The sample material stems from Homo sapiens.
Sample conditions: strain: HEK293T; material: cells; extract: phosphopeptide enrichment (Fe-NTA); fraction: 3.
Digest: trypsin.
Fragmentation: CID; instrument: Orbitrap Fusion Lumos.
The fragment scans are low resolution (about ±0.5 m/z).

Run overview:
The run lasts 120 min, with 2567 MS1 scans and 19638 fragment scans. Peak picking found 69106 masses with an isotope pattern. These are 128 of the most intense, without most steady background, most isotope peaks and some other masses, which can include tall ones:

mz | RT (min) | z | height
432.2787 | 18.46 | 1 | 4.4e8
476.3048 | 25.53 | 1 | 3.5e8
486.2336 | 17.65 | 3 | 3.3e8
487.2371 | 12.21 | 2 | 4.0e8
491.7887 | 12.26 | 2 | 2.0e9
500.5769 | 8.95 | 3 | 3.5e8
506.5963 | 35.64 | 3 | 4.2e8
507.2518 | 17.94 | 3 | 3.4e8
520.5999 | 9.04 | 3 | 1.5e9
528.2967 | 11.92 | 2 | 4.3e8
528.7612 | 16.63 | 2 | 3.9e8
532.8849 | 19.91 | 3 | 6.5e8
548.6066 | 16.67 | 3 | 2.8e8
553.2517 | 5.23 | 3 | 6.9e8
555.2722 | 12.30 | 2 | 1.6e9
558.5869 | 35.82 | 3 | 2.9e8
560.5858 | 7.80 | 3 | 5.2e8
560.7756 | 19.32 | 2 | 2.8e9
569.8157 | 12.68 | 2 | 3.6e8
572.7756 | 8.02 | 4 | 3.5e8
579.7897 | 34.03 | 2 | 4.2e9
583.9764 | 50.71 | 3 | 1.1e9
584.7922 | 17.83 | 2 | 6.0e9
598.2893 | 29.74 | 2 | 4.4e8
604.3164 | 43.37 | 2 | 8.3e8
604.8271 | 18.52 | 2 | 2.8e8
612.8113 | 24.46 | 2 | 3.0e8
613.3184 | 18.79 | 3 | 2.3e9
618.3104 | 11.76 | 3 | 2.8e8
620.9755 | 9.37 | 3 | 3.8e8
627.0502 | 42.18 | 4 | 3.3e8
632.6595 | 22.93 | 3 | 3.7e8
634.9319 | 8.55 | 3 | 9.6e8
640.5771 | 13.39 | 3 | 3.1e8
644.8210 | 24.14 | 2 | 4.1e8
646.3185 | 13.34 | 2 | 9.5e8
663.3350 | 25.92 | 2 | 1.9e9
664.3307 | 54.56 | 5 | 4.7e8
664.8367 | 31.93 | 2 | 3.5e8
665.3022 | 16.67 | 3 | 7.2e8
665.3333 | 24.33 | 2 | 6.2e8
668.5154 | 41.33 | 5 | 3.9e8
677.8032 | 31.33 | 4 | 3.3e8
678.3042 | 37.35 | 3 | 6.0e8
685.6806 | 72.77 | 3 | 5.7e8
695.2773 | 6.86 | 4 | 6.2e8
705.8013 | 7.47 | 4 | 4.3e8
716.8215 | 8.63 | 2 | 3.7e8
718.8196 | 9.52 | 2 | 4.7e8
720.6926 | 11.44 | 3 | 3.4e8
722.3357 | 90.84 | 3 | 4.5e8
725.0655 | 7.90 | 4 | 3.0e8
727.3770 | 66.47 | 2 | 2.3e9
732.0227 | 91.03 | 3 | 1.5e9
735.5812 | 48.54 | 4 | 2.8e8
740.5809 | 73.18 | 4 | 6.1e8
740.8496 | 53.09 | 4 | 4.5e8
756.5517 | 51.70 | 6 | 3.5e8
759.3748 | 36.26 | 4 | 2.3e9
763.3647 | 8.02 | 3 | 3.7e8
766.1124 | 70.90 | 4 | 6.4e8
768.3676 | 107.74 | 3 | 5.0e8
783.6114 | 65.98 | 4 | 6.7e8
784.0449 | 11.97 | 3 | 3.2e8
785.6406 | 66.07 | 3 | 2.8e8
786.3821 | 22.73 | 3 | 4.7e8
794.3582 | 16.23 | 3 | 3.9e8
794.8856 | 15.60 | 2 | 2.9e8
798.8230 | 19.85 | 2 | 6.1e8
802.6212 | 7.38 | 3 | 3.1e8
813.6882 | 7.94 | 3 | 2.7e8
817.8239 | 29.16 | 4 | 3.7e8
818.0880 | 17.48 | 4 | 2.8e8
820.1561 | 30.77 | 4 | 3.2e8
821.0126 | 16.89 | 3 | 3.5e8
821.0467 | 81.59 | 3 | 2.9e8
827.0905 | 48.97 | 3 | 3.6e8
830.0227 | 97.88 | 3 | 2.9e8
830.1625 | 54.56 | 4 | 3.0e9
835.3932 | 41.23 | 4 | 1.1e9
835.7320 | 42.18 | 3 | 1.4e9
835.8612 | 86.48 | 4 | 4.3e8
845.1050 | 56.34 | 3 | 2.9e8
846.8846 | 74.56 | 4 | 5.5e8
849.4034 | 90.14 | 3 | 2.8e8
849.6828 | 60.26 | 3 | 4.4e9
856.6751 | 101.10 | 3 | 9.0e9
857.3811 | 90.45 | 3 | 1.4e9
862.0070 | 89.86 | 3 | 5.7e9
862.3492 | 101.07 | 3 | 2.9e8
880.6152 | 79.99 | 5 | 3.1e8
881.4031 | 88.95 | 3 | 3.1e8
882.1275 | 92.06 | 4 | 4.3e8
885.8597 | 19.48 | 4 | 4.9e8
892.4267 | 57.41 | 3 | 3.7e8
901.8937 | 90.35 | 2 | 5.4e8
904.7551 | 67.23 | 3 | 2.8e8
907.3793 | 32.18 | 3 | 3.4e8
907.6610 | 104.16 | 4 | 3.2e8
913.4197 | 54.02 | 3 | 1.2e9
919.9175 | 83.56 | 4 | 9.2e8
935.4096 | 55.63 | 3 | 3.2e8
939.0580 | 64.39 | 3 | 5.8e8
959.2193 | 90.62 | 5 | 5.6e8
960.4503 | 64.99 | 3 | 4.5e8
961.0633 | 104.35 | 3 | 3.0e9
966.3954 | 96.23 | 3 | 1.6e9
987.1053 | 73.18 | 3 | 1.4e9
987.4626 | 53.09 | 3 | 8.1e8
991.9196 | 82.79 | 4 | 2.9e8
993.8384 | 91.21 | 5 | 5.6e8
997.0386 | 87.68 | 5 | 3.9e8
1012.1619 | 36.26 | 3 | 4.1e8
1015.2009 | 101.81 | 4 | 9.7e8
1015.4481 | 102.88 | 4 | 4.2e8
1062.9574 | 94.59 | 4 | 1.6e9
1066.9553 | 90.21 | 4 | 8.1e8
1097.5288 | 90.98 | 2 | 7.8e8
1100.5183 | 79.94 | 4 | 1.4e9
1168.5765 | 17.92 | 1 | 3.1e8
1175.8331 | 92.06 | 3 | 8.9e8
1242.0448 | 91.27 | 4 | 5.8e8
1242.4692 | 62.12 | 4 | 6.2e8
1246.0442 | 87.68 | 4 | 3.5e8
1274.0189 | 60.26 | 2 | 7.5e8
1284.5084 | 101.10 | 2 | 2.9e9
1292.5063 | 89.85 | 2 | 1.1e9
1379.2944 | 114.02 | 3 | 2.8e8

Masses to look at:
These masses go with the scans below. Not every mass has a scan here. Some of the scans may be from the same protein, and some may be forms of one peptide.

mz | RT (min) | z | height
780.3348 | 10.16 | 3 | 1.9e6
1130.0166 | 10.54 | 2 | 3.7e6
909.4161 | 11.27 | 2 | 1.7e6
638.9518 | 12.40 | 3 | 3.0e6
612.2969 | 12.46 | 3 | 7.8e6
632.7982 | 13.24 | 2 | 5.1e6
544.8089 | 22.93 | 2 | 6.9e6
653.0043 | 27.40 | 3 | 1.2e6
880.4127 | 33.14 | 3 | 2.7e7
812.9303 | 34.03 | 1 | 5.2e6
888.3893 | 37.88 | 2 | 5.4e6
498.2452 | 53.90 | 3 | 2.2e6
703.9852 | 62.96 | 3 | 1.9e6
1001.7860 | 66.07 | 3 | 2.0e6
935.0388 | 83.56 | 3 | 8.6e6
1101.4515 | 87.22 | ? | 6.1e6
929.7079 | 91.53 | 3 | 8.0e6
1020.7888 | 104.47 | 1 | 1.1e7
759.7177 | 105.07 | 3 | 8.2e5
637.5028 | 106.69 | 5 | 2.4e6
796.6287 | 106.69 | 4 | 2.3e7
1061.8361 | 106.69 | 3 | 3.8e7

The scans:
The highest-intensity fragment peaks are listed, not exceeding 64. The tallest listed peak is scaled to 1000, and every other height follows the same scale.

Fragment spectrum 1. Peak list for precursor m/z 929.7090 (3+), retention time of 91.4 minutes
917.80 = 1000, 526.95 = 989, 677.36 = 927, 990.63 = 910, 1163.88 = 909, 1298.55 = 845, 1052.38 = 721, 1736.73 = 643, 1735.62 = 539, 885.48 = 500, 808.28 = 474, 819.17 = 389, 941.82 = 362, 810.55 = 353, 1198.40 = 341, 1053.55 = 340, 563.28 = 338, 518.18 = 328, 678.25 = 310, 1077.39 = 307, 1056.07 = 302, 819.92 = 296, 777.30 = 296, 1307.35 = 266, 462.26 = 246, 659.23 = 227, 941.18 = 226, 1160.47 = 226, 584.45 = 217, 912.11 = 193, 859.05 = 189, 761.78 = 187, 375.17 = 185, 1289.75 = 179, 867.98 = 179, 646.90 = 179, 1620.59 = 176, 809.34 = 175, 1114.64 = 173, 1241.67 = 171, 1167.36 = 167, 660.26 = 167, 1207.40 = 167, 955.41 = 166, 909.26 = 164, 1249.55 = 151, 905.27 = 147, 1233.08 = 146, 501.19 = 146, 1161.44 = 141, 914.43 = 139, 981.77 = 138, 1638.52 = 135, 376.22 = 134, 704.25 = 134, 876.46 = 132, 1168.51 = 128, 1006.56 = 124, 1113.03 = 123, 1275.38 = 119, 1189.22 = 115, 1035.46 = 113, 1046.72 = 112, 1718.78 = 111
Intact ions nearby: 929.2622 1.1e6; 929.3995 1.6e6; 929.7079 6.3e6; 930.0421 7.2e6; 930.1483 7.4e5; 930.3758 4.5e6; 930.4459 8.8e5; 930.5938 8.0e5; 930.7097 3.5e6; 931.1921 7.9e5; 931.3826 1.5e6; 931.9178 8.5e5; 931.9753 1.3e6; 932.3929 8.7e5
Proposed peptide: (tmt)-GVDFES(ph)SEDDDDDPFMNTSSLR
Probability: 65%
Runners-up: (tmt)-GVDFESS(ph)EDDDDDPFMNTSSLR (30%)
Fragment annotation (best match): [(375.17, "y3"), (462.26, "y4"), (501.19, "b3"), (526.95, "y9 2+"), (563.28, "y5"), (584.45, "y10 2+"), (659.23, "y6-H2O"), (677.36, "y6"), (678.25, "y6 isotope"), (704.25, "b11-H3PO4 2+"), (761.78, "b12-H3PO4 2+"), (777.30, "b5"), (808.28, "y7"), (809.34, "y7 isotope"), (810.55, "b12 2+"), (819.17, "b13-H3PO4 2+"), (867.98, "b14-H3PO4 2+"), (941.82, "b15-H3PO4 2+"), (955.41, "y8"), (990.63, "b15 2+"), (1035.46, "y9-NH3"), (1052.38, "y9"), (1053.55, "y9 isotope"), (1056.07, "b16 2+"), (1113.03, "b17 2+"), (1114.64, "b18-H3PO4 2+"), (1160.47, "b8"), (1161.44, "b8 isotope"), (1163.88, "b18 2+"), (1207.40, "b19 2+"), (1241.67, "b20-H2O 2+"), (1275.38, "b9"), (1307.35, "b21 2+"), (1620.59, "b12"), (1735.62, "b13"), (1736.73, "b13 isotope")]

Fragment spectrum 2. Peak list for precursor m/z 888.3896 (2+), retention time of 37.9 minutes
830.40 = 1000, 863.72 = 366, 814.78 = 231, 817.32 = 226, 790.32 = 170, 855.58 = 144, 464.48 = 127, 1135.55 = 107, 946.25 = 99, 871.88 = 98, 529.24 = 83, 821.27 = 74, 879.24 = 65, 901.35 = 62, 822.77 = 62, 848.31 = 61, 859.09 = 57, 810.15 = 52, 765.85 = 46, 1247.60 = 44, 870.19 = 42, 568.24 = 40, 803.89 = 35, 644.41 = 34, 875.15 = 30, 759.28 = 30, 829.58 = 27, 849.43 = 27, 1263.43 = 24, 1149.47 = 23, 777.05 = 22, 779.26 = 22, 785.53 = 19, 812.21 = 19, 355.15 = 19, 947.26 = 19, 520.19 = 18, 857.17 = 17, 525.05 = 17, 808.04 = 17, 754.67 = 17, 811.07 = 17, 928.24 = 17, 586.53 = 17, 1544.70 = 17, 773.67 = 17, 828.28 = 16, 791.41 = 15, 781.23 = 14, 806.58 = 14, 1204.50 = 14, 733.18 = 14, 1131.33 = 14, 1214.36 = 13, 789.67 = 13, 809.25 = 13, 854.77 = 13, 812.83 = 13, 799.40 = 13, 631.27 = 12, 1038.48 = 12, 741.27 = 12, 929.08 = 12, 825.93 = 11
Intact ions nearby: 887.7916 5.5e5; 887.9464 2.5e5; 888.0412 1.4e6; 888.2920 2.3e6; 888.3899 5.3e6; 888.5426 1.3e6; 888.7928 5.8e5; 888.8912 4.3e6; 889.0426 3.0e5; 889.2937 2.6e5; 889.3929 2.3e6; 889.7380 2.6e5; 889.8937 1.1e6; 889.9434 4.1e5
Proposed peptide: (ac)-ATSATS(ph)PHAPGFPAEGR
Probability: 60%
Runners-up: (ac)-ATS(ph)ATSPHAPGFPAEGR (20%); (ac)-AT(ph)SATSPHAPGFPAEGR (10%); (ac)-ATSAT(ph)SPHAPGFPAEGR (5%)
Fragment annotation (best match): [(529.24, "y5"), (568.24, "y11 2+"), (830.40, "y8"), (848.31, "b9-H3PO4"), (849.43, "b9-H3PO4 isotope"), (875.15, "b8"), (879.24, "precursor-H2O 2+"), (901.35, "y9"), (946.25, "b9"), (947.26, "b9 isotope"), (1135.55, "y11"), (1149.47, "b12-H3PO4"), (1204.50, "y12-H3PO4"), (1247.60, "b12")]

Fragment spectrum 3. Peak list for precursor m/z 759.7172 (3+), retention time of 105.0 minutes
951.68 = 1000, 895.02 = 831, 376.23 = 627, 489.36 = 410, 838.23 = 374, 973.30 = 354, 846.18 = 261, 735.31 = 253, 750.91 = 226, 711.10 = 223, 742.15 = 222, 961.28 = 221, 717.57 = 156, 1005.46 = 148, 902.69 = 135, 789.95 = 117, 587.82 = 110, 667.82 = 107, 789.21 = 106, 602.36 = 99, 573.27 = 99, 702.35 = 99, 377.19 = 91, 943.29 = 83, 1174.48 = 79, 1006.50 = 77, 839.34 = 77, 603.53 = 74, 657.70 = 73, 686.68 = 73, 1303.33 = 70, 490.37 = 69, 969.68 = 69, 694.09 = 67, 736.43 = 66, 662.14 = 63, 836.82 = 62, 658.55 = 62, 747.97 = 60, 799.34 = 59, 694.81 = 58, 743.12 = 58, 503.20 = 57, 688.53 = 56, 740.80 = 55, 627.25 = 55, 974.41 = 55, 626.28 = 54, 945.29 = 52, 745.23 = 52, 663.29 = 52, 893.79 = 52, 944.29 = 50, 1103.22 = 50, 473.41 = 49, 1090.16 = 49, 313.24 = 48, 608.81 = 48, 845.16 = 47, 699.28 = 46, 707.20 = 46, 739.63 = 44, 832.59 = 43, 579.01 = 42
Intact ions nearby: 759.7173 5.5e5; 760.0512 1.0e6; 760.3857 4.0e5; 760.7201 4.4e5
Proposed peptide: (tmt)-DVT(ph)VLS(ph)VAEEQDLLK(tmt)
Probability: 99%
Runners-up: n/a
Fragment annotation: [(376.23, "y1"), (377.19, "y1 isotope"), (489.36, "y2"), (490.37, "y2 isotope"), (503.20, "b7-H3PO4 2+"), (587.82, "y8 2+ or b8 2+"), (602.36, "y3"), (626.28, "b4-H3PO4"), (667.82, "b10-H3PO4 2+"), (717.57, "y4"), (789.21, "b12-H3PO4 2+"), (838.23, "b12 2+"), (846.18, "b13-H3PO4 2+"), (895.02, "b13 2+"), (902.69, "b14-H3PO4 2+"), (951.68, "b14 2+"), (1005.46, "b7-H3PO4"), (1006.50, "b7-H3PO4 isotope"), (1174.48, "b8")]

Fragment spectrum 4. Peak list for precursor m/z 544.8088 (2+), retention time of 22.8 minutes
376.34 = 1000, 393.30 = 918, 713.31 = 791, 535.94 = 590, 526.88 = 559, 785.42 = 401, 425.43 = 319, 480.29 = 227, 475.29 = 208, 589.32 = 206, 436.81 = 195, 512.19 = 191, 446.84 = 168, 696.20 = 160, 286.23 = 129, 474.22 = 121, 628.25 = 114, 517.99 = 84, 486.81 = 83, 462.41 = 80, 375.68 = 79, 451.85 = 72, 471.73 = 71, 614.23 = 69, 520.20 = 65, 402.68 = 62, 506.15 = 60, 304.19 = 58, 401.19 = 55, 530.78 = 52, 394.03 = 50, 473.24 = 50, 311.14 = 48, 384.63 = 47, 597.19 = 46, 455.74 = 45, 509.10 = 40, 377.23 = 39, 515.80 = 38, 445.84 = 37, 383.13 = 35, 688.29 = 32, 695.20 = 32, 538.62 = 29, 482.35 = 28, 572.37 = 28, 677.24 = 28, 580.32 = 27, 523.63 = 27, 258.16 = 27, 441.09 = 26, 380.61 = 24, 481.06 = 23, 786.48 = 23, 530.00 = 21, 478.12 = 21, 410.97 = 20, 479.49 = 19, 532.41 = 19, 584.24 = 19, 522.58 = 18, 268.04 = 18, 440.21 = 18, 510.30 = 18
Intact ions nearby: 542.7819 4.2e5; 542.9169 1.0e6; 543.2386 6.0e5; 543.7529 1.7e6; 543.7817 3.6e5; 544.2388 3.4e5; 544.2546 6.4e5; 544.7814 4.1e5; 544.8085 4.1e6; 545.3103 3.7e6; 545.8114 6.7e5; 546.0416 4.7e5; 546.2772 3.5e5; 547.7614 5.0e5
Proposed peptide: (ac)-SSSPVNVK(tmt)
Probability: 98%
Runners-up: n/a
Fragment annotation: [(304.19, "b3"), (376.34, "y1"), (377.23, "y1 isotope"), (383.13, "b4-H2O"), (393.30, "y5 2+"), (401.19, "b4"), (436.81, "y6 2+"), (475.29, "y2"), (480.29, "y7 2+"), (535.94, "precursor-H2O 2+"), (572.37, "y3-NH3"), (589.32, "y3"), (597.19, "b6-NH3"), (614.23, "b6"), (695.20, "b7-H2O"), (696.20, "b7-NH3"), (713.31, "b7"), (785.42, "y5"), (786.48, "y5 isotope")]

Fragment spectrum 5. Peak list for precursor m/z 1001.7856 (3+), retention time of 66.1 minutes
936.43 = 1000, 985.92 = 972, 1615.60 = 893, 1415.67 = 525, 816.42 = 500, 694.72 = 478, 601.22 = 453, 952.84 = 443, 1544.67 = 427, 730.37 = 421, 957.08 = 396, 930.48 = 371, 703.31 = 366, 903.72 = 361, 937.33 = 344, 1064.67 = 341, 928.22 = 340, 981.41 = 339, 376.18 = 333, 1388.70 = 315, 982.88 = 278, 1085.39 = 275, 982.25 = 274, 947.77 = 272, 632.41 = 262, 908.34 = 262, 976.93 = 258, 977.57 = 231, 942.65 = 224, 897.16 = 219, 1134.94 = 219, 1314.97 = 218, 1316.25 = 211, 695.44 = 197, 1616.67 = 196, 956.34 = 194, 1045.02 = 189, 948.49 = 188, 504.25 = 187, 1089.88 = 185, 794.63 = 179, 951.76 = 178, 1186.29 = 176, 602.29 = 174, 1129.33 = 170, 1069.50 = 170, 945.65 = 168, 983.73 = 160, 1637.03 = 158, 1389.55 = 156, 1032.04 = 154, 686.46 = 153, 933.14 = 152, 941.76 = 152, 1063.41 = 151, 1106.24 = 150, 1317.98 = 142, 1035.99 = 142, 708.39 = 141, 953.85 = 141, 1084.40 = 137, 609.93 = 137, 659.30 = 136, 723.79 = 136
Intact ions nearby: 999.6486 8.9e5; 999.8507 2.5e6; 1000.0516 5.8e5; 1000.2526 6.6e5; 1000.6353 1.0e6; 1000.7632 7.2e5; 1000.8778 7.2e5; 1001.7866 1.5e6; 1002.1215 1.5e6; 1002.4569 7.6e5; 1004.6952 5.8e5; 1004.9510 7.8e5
Proposed peptide: (tmt)-DDGEDS(ph)EMQVEAPSDSSVIAQQK(tmt)
Probability: 99%
Runners-up: n/a
Fragment annotation: [(376.18, "y1"), (504.25, "y2"), (632.41, "y3"), (694.72, "y11 2+"), (703.31, "y4"), (708.39, "b10 2+"), (723.79, "b11-H3PO4 2+"), (730.37, "y12 2+"), (816.42, "y5"), (908.34, "y15 2+"), (928.22, "b6"), (952.84, "b16-H3PO4 2+"), (1035.99, "b17-H2O 2+"), (1045.02, "b17 2+"), (1085.39, "b18-H2O 2+"), (1186.29, "b20 2+"), (1314.97, "b22 2+"), (1316.25, "b9"), (1388.70, "y11"), (1389.55, "y11 isotope"), (1415.67, "b10"), (1544.67, "b11"), (1615.60, "b12"), (1616.67, "b12 isotope")]

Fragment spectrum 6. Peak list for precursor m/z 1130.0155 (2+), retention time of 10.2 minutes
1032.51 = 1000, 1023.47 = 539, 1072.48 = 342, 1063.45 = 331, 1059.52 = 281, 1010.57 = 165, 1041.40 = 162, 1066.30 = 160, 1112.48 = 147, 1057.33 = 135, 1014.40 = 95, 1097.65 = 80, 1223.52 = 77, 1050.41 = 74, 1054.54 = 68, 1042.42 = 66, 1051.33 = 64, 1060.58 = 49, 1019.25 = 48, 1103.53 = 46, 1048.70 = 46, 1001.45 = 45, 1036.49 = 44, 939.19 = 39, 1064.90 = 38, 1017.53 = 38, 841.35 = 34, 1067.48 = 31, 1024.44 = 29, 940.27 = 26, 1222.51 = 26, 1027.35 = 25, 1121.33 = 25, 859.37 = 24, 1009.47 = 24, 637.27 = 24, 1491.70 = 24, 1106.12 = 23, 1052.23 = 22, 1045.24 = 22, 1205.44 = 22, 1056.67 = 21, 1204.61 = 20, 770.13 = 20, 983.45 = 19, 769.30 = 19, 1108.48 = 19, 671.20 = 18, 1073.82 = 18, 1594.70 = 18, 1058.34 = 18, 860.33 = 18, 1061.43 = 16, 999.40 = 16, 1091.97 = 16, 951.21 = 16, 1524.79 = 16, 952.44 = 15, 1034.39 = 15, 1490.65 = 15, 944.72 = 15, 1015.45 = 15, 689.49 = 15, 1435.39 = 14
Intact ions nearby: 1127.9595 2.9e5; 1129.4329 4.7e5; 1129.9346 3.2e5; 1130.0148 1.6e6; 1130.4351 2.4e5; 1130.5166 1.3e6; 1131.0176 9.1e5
Proposed peptide: (tmt)-TS(ph)RDTS(ph)PSSGSAVSSSK(tmt)
Probability: 20%
Runners-up: (tmt)-TS(ph)RDTSPSS(ph)GSAVSSSK(tmt) (10%); (tmt)-T(ph)SRDTS(ph)PSSGSAVSSSK(tmt) (10%); (tmt)-TSRDTS(ph)PSS(ph)GSAVSSSK(tmt) (5%)
Fragment annotation (best match): [(1009.47, "a6"), (1019.25, "b6-H2O"), (1036.49, "b7-H3PO4"), (1222.51, "y11"), (1524.79, "b13-H3PO4")]

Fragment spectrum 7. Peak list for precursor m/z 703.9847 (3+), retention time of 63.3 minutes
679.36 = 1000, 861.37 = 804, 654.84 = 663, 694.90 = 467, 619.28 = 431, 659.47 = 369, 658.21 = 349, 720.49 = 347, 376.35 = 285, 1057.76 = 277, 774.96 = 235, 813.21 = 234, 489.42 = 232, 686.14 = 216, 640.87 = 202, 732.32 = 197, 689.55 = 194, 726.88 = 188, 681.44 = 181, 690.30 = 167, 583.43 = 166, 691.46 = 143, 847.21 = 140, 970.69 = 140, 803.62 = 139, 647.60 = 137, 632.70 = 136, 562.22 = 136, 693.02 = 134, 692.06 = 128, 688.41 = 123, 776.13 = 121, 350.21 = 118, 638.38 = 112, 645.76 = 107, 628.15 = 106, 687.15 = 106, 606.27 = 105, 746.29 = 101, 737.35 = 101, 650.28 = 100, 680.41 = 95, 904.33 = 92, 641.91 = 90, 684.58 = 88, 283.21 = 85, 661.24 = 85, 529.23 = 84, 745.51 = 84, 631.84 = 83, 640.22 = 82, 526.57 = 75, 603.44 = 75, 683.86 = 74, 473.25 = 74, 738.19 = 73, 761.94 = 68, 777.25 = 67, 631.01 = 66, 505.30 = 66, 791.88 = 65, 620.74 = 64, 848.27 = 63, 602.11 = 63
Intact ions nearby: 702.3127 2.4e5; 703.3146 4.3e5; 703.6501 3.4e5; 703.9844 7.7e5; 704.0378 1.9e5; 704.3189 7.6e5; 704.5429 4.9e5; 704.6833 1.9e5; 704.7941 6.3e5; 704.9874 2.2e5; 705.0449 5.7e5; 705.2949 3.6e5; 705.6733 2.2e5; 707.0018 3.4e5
Proposed peptide: (tmt)-PAMEPGNGS(ph)LDLGGDSAGR
Probability: 90%
Runners-up: n/a
Fragment annotation: [(505.30, "y5"), (526.57, "b9-H3PO4 2+"), (529.23, "b3"), (562.22, "y6"), (583.43, "b10-H3PO4 2+"), (602.11, "y7-NH3"), (619.28, "y7"), (640.22, "b4-H2O"), (640.87, "b11-H3PO4 2+ or y13-H2O 2+"), (658.21, "b4"), (726.88, "y15 2+"), (732.32, "y8"), (737.35, "b5-H2O or b12-H2O 2+"), (746.29, "b12 2+"), (774.96, "b13 2+"), (803.62, "b14 2+"), (847.21, "y9"), (848.27, "y9 isotope"), (861.37, "b15 2+"), (904.33, "b16 2+")]

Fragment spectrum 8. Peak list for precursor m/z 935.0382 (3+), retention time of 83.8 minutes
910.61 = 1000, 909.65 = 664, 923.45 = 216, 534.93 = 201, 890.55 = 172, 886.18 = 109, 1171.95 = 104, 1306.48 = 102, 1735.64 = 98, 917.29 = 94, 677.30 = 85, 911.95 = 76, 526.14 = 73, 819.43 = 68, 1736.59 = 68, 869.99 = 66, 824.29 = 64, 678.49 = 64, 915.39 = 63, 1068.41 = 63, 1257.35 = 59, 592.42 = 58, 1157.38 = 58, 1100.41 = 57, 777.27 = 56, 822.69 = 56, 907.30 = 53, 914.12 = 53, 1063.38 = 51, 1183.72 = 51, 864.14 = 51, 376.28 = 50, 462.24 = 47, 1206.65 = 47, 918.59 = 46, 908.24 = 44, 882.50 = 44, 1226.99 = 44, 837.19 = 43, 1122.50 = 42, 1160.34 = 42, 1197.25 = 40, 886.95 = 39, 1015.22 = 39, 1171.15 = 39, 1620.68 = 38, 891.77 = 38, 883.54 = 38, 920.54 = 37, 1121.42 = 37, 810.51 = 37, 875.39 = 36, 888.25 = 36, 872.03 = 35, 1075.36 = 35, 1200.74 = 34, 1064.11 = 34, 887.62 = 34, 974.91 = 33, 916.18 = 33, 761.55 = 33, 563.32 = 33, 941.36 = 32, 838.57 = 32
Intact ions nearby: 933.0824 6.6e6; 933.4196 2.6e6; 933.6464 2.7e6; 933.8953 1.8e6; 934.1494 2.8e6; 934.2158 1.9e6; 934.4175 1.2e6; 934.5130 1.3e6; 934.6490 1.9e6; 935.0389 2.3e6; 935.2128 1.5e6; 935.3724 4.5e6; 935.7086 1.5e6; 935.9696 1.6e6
Proposed peptide: (tmt)-GVDFESS(ph)EDDDDDPFM(ox)NTSSLR
Probability: 55%
Runners-up: (tmt)-GVDFES(ph)SEDDDDDPFM(ox)NTSSLR (35%)
Fragment annotation (best match): [(462.24, "y4"), (534.93, "y9 2+"), (563.32, "y5"), (677.30, "y6"), (777.27, "b5"), (819.43, "b13-H3PO4 2+"), (824.29, "y7"), (917.29, "b14 2+"), (941.36, "b15-H3PO4 2+"), (1068.41, "y9"), (1122.50, "b18-H3PO4 2+"), (1257.35, "b9-H2O"), (1306.48, "b21-H2O 2+ or b21-NH3 2+"), (1735.64, "b13"), (1736.59, "b13 isotope")]

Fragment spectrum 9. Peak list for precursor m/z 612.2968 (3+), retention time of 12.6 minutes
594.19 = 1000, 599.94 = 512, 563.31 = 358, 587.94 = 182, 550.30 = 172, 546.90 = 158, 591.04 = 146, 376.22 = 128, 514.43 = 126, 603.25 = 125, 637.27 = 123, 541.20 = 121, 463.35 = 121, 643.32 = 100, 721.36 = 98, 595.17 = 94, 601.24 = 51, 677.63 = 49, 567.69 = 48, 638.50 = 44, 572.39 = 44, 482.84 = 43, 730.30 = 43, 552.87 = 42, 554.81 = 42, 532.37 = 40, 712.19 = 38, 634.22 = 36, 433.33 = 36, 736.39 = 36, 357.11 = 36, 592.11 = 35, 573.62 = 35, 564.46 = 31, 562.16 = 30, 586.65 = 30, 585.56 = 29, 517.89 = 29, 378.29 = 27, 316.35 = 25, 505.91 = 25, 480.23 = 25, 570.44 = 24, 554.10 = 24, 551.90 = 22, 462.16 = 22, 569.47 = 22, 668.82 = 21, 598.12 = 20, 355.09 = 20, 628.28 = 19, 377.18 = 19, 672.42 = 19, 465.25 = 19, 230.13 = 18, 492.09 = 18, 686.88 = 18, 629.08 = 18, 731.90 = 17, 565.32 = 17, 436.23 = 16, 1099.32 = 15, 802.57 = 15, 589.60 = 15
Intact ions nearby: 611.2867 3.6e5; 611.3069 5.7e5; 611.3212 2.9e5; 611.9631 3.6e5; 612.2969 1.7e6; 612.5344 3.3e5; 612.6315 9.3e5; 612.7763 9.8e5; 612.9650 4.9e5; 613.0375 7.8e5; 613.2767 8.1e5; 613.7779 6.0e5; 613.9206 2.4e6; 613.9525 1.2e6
Proposed peptide: (tmt)-DTS(ph)PSSGSAVSSSK(tmt)
Probability: 30%
Runners-up: (tmt)-DTSPSS(ph)GSAVSSSK(tmt) (25%); (tmt)-DTSPS(ph)SGSAVSSSK(tmt) (10%); (tmt)-DTSPSSGS(ph)AVSSSK(tmt) (10%)
Fragment annotation (best match): [(376.22, "y1"), (377.18, "y1 isotope"), (462.16, "b7-H2O 2+"), (463.35, "y2"), (514.43, "b8 2+"), (532.37, "y3-H2O"), (541.20, "b9-H2O 2+"), (550.30, "y3 or b9 2+"), (563.31, "y10 2+"), (591.04, "b10-H2O 2+"), (594.19, "b11-H3PO4 2+"), (599.94, "b10 2+"), (603.25, "y11-NH3 2+ or y11-H2O 2+"), (637.27, "y4"), (643.32, "b11 2+"), (721.36, "b13-H2O 2+"), (730.30, "b13 2+"), (736.39, "y5")]

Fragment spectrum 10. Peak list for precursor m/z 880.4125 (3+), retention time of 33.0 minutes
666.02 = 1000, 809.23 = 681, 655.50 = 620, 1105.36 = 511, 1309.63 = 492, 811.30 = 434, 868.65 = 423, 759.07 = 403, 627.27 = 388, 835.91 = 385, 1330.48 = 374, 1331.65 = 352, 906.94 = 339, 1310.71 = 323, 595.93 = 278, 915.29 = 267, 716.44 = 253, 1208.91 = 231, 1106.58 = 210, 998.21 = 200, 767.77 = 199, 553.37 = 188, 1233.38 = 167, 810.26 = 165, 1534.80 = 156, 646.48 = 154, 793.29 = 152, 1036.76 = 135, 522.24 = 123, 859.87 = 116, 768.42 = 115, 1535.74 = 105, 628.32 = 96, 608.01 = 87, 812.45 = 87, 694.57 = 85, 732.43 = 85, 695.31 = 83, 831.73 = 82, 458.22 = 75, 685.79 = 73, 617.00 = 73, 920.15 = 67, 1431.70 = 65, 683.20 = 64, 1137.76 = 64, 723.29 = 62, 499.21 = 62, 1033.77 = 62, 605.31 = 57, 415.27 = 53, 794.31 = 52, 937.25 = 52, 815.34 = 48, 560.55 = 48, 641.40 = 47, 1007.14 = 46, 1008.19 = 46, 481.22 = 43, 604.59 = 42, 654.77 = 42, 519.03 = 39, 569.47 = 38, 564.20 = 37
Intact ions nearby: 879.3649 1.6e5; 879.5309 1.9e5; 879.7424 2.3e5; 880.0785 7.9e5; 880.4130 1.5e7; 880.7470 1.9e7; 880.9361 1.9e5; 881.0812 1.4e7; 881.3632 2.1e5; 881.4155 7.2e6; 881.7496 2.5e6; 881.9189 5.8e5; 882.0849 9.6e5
Proposed peptide: (tmt)-GGAPDPSPGATATPGAPAQPSS(ph)PDAR
Probability: 80%
Runners-up: (tmt)-GGAPDPSPGATATPGAPAQPS(ph)SPDAR (20%)
Fragment annotation (best match): [(415.27, "b3"), (458.22, "y4"), (553.37, "y10 2+"), (627.27, "b5"), (628.32, "b5 isotope"), (646.48, "b13-H2O 2+"), (655.50, "b13 2+"), (666.02, "y13 2+"), (716.44, "y14 2+"), (723.29, "b15-H2O 2+"), (732.43, "b15 2+"), (759.07, "b16-H2O 2+"), (767.77, "b16 2+"), (793.29, "b7-H2O or y16-H2O 2+"), (809.23, "y7"), (810.26, "y7 isotope"), (811.30, "b7"), (812.45, "b7 isotope"), (906.94, "b19-H2O 2+"), (915.29, "y19 2+"), (937.25, "y8"), (1007.14, "y21 2+"), (1105.36, "y10"), (1233.38, "y12"), (1309.63, "b13"), (1310.71, "b13 isotope"), (1330.48, "y13"), (1331.65, "y13 isotope"), (1534.80, "b16"), (1535.74, "b16 isotope")]

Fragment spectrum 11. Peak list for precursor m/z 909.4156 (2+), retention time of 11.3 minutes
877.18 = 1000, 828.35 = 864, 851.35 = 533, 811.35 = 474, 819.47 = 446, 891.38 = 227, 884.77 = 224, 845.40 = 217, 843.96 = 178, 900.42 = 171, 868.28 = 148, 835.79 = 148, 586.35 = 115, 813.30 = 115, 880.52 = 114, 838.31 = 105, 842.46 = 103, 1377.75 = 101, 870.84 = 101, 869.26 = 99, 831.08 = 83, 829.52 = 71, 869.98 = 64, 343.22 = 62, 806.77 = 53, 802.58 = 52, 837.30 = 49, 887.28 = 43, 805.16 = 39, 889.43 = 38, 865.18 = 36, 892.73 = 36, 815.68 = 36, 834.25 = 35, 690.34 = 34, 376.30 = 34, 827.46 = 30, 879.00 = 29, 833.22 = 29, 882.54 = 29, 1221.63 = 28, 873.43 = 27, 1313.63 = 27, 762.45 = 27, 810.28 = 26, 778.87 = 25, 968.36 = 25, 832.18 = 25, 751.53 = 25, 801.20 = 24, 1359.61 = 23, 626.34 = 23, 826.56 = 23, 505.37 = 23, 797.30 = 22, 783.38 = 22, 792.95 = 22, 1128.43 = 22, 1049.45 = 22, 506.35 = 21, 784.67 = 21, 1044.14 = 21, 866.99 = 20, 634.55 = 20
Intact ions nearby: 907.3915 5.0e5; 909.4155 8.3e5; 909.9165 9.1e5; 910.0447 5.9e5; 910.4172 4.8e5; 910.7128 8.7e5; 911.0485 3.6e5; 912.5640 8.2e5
Proposed peptide: (tmt)-M(ox)ELAGSNTTASS(ph)PAR
Probability: 75%
Runners-up: (tmt)-M(ox)ELAGSNTTAS(ph)SPAR (10%)
Fragment annotation (best match): [(343.22, "y3"), (690.34, "b4"), (834.25, "b6"), (900.42, "precursor-H2O 2+"), (1049.45, "b8"), (1128.43, "y11"), (1221.63, "b10"), (1377.75, "b12-H3PO4")]

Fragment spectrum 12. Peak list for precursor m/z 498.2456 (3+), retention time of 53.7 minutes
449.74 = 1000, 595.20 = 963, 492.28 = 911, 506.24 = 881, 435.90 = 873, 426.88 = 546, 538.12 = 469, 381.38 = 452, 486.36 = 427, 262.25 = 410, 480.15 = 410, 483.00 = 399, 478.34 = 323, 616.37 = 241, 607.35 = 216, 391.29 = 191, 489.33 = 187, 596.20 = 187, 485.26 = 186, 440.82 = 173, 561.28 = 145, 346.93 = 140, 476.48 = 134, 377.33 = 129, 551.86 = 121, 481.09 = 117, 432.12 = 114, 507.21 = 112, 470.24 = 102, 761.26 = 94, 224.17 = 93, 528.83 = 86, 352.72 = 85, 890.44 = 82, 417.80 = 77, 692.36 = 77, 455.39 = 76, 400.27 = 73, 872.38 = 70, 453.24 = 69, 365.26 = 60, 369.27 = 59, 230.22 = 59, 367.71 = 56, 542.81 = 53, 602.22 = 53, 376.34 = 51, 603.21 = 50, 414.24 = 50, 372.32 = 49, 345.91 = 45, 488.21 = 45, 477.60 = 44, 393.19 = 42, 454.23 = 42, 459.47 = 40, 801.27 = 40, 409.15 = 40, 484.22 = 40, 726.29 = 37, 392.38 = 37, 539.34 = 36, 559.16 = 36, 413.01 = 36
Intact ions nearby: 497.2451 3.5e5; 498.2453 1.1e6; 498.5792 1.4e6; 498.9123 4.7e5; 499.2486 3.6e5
Proposed peptide: (tmt)-FEPES(-h2o)PGFESR
Probability: 85%
Runners-up: n/a
Fragment annotation: [(262.25, "y2"), (346.93, "y6 2+"), (377.33, "b1"), (381.38, "y7 2+"), (391.29, "y3"), (440.82, "b6-H2O 2+"), (449.74, "b6 2+"), (478.34, "a2 or b7 2+"), (485.26, "y9-H2O 2+"), (488.21, "b2-H2O"), (492.28, "precursor-H2O 3+"), (506.24, "b2"), (507.21, "b2 isotope"), (538.12, "y4"), (551.86, "b8 2+"), (595.20, "y5"), (596.20, "y5 isotope"), (607.35, "b9-H2O 2+"), (616.37, "b9 2+"), (692.36, "y6"), (761.26, "y7"), (890.44, "y8")]

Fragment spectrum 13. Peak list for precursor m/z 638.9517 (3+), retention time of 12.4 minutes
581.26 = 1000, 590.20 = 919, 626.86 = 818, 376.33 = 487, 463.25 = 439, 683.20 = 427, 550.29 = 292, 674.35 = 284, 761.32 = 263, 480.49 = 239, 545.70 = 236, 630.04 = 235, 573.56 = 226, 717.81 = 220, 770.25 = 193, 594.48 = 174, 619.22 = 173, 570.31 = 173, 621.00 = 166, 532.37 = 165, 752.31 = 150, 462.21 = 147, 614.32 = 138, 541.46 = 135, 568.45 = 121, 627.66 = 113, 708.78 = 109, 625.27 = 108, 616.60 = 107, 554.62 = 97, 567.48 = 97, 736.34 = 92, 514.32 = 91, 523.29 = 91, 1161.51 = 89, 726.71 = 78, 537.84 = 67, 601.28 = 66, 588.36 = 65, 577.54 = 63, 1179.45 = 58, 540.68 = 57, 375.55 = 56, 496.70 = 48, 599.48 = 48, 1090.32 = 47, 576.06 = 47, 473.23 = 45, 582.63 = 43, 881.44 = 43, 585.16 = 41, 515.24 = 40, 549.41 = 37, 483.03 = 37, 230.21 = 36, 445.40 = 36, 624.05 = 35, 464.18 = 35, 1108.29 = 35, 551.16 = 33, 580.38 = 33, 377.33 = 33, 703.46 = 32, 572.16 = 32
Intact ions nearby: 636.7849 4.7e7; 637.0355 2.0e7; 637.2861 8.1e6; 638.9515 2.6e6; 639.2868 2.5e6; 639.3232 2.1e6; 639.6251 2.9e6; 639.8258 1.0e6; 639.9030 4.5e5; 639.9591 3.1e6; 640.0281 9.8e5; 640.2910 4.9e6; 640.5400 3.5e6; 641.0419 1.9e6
Proposed peptide: (tmt)-DTS(ph)PSS(ph)GSAVSSSK(tmt)
Probability: 40%
Runners-up: (tmt)-DTS(ph)PS(ph)SGSAVSSSK(tmt) (30%); (tmt)-DTSPS(ph)S(ph)GSAVSSSK(tmt) (10%); (tmt)-DT(ph)SPSS(ph)GSAVSSSK(tmt) (5%)
Fragment annotation (best match): [(376.33, "y1"), (377.33, "y1 isotope"), (445.40, "y2-H2O"), (462.21, "b7-H3PO4 2+"), (463.25, "y2"), (464.18, "y2 isotope"), (532.37, "y3-H2O"), (541.46, "b9-H3PO4 2+"), (545.70, "b8-H2O 2+"), (550.29, "y3"), (551.16, "y3 isotope"), (554.62, "b8 2+ or y10-H3PO4 2+"), (581.26, "b9-H2O 2+"), (585.16, "a3"), (590.20, "b9 2+"), (594.48, "y10-H2O 2+"), (674.35, "b11-H2O 2+"), (683.20, "b11 2+"), (717.81, "b12-H2O 2+"), (736.34, "y5"), (761.32, "b13-H2O 2+"), (770.25, "b13 2+"), (1090.32, "b8-H2O"), (1108.29, "b8"), (1179.45, "b9")]

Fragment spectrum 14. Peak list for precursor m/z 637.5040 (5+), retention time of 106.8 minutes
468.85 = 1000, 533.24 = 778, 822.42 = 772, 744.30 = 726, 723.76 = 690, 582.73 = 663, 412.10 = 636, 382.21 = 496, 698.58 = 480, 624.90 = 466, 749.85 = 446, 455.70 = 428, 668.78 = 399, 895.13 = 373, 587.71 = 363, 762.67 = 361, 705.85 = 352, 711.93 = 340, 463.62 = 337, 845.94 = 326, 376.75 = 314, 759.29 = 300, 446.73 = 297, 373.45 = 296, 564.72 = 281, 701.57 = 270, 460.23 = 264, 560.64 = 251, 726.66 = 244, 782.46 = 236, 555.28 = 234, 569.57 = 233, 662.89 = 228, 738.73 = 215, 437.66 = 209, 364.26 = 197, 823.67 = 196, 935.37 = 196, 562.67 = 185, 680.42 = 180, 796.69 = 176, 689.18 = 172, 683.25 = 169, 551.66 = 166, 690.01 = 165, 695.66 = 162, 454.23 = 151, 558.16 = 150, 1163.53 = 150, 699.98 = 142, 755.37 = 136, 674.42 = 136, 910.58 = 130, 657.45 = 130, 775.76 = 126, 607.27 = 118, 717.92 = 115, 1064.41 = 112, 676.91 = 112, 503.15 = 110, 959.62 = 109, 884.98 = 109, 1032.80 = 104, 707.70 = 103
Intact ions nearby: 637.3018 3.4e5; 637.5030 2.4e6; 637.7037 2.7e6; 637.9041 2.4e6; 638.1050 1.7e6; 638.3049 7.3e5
Proposed peptide: (tmt)-NYSEVIEVDES(ph)DVEEDIFPTTSK(tmt)
Probability: 98%
Runners-up: n/a
Fragment annotation: [(376.75, "y1"), (382.21, "y5 2+"), (455.70, "y6 2+"), (463.62, "y2"), (564.72, "y3"), (569.57, "y8 2+"), (723.76, "b4"), (762.67, "y5"), (796.69, "b12-H3PO4 2+ or y12-H2O 2+"), (895.13, "b13 2+"), (959.62, "b14 2+"), (1032.80, "b16-H3PO4 2+")]

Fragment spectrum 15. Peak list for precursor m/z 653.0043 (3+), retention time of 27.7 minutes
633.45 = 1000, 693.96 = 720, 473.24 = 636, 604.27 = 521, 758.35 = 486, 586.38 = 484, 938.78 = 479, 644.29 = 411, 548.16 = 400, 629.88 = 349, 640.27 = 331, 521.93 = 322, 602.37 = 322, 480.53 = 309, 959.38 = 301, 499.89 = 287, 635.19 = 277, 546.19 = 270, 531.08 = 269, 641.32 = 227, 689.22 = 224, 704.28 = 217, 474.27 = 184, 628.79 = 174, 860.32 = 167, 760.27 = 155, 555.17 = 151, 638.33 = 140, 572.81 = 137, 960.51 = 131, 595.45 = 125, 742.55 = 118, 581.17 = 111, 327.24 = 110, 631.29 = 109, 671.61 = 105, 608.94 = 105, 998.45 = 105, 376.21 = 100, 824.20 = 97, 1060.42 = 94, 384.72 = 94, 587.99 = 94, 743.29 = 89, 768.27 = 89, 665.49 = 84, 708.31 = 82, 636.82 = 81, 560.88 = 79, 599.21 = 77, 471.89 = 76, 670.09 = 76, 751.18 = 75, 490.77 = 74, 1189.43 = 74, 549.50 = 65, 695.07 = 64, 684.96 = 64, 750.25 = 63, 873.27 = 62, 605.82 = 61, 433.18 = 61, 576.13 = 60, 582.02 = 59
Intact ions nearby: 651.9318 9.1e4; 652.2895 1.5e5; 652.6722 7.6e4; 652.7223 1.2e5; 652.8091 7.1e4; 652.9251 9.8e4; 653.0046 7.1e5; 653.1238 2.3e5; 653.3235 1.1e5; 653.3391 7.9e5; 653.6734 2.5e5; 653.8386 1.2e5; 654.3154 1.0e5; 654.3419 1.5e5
Proposed peptide: (tmt)-QSSVTQVTEQS(ph)PK(tmt)
Probability: 99%
Runners-up: n/a
Fragment annotation: [(376.21, "y1"), (384.72, "y4 2+"), (473.24, "y2"), (474.27, "y2 isotope"), (480.53, "b7 2+"), (490.77, "y6-H2O 2+"), (499.89, "y6 2+"), (521.93, "b8-H2O 2+"), (531.08, "b8 2+"), (549.50, "y7 2+"), (586.38, "b9-H2O 2+"), (595.45, "b9 2+"), (631.29, "b4"), (640.27, "y3"), (693.96, "b11-H3PO4 2+"), (704.28, "a5 or y10-H2O 2+"), (743.29, "b11 2+"), (750.25, "y4-H2O"), (768.27, "y4"), (860.32, "b6"), (959.38, "b7"), (960.51, "b7 isotope"), (998.45, "y6"), (1060.42, "b8"), (1189.43, "b9")]

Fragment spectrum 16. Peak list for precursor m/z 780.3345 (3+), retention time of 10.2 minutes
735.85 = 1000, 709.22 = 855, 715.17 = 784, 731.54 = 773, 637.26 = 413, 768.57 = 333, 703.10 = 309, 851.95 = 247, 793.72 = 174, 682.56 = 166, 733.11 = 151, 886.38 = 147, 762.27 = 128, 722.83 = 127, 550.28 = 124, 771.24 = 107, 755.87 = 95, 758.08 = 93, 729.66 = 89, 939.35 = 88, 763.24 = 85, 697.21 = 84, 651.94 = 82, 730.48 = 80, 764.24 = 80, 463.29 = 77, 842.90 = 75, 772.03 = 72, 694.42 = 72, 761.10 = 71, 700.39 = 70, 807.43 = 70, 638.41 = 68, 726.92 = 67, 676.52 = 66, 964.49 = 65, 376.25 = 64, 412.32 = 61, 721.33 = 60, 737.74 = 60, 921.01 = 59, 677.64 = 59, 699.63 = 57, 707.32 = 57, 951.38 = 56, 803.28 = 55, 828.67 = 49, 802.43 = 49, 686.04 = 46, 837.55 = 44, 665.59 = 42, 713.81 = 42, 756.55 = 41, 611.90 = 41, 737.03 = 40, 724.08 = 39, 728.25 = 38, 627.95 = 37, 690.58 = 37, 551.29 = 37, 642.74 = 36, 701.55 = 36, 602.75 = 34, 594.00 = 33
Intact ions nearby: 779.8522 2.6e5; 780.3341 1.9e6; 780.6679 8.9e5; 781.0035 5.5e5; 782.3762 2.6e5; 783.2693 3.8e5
Proposed peptide: (tmt)-TS(ph)RDTS(ph)PSS(ph)GSAVSSSK(tmt)
Probability: 20%
Runners-up: (tmt)-TS(ph)RDTS(ph)PS(ph)SGSAVSSSK(tmt) (10%); (tmt)-TSRDT(ph)S(ph)PSS(ph)GSAVSSSK(tmt) (10%); (tmt)-TSRDTS(ph)PS(ph)S(ph)GSAVSSSK(tmt) (5%)
Fragment annotation (best match): [(376.25, "y1"), (463.29, "y2"), (550.28, "y3"), (551.29, "y3 isotope"), (637.26, "y4"), (638.41, "y4 isotope"), (651.94, "y11 2+"), (807.43, "y6"), (851.95, "b13 2+"), (886.38, "b14-H2O 2+"), (939.35, "b6-H3PO4 or b15 2+"), (951.38, "y8")]

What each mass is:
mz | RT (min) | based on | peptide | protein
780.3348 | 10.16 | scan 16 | (tmt)-TS(ph)RDTS(ph)PSS(ph)GSAVSSSK(tmt) (only a guess) | PPHLN1, if the peptide is right
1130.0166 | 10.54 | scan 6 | (tmt)-TS(ph)RDTS(ph)PSSGSAVSSSK(tmt) (only a guess) | PPHLN1, if the peptide is right
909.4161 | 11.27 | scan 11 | (tmt)-M(ox)ELAGSNTTASS(ph)PAR (site uncertain) | BAZ2A
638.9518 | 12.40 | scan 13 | (tmt)-DTS(ph)PSS(ph)GSAVSSSK(tmt) (site uncertain) | PPHLN1
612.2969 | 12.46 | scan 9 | (tmt)-DTS(ph)PSSGSAVSSSK(tmt) (only a guess) | PPHLN1, if the peptide is right
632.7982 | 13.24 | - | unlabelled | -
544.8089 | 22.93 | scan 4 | (ac)-SSSPVNVK(tmt) | HNRNPU
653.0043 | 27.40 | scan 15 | (tmt)-QSSVTQVTEQS(ph)PK(tmt) | ZNF638
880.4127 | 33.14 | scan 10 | (tmt)-GGAPDPSPGATATPGAPAQPSS(ph)PDAR (site uncertain) | ZBTB7A
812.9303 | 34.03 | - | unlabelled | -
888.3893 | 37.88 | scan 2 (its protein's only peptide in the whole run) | (ac)-ATSATS(ph)PHAPGFPAEGR (site uncertain) | TRMT13 (rests on one peptide)
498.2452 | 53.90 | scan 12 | (tmt)-FEPES(-h2o)PGFESR | ZNF768
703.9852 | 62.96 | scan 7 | (tmt)-PAMEPGNGS(ph)LDLGGDSAGR | HNRNPU
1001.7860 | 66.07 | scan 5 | (tmt)-DDGEDS(ph)EMQVEAPSDSSVIAQQK(tmt) | CPSF2
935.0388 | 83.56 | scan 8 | (tmt)-GVDFESS(ph)EDDDDDPFM(ox)NTSSLR (site uncertain) | MRE11
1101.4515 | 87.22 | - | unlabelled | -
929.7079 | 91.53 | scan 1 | (tmt)-GVDFES(ph)SEDDDDDPFMNTSSLR (site uncertain) | MRE11
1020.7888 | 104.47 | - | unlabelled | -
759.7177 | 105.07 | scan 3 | (tmt)-DVT(ph)VLS(ph)VAEEQDLLK(tmt) | ZNF638
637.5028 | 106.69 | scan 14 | (tmt)-NYSEVIEVDES(ph)DVEEDIFPTTSK(tmt) | MRE11
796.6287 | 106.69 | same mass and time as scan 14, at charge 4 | (tmt)-NYSEVIEVDES(ph)DVEEDIFPTTSK(tmt) | MRE11
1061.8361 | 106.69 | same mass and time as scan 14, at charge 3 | (tmt)-NYSEVIEVDES(ph)DVEEDIFPTTSK(tmt) | MRE11

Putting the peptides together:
- Scans 1, 8 and 14: 2 peptides of Double-strand break repair protein MRE11 (MRE11, P49959). These scans cover residues 639-661 and 683-704 of its 708 residues.
- Scans 3 and 15: 2 peptides of Zinc finger protein 638 (ZNF638, Q14966). These scans cover residues 118-130 and 1662-1676 of its 1978 residues.
- Scans 4 and 7: 2 peptides of Heterogeneous nuclear ribonucleoprotein U (HNRNPU, Q00839). These scans cover residues 2-9 and 51-69 of its 825 residues.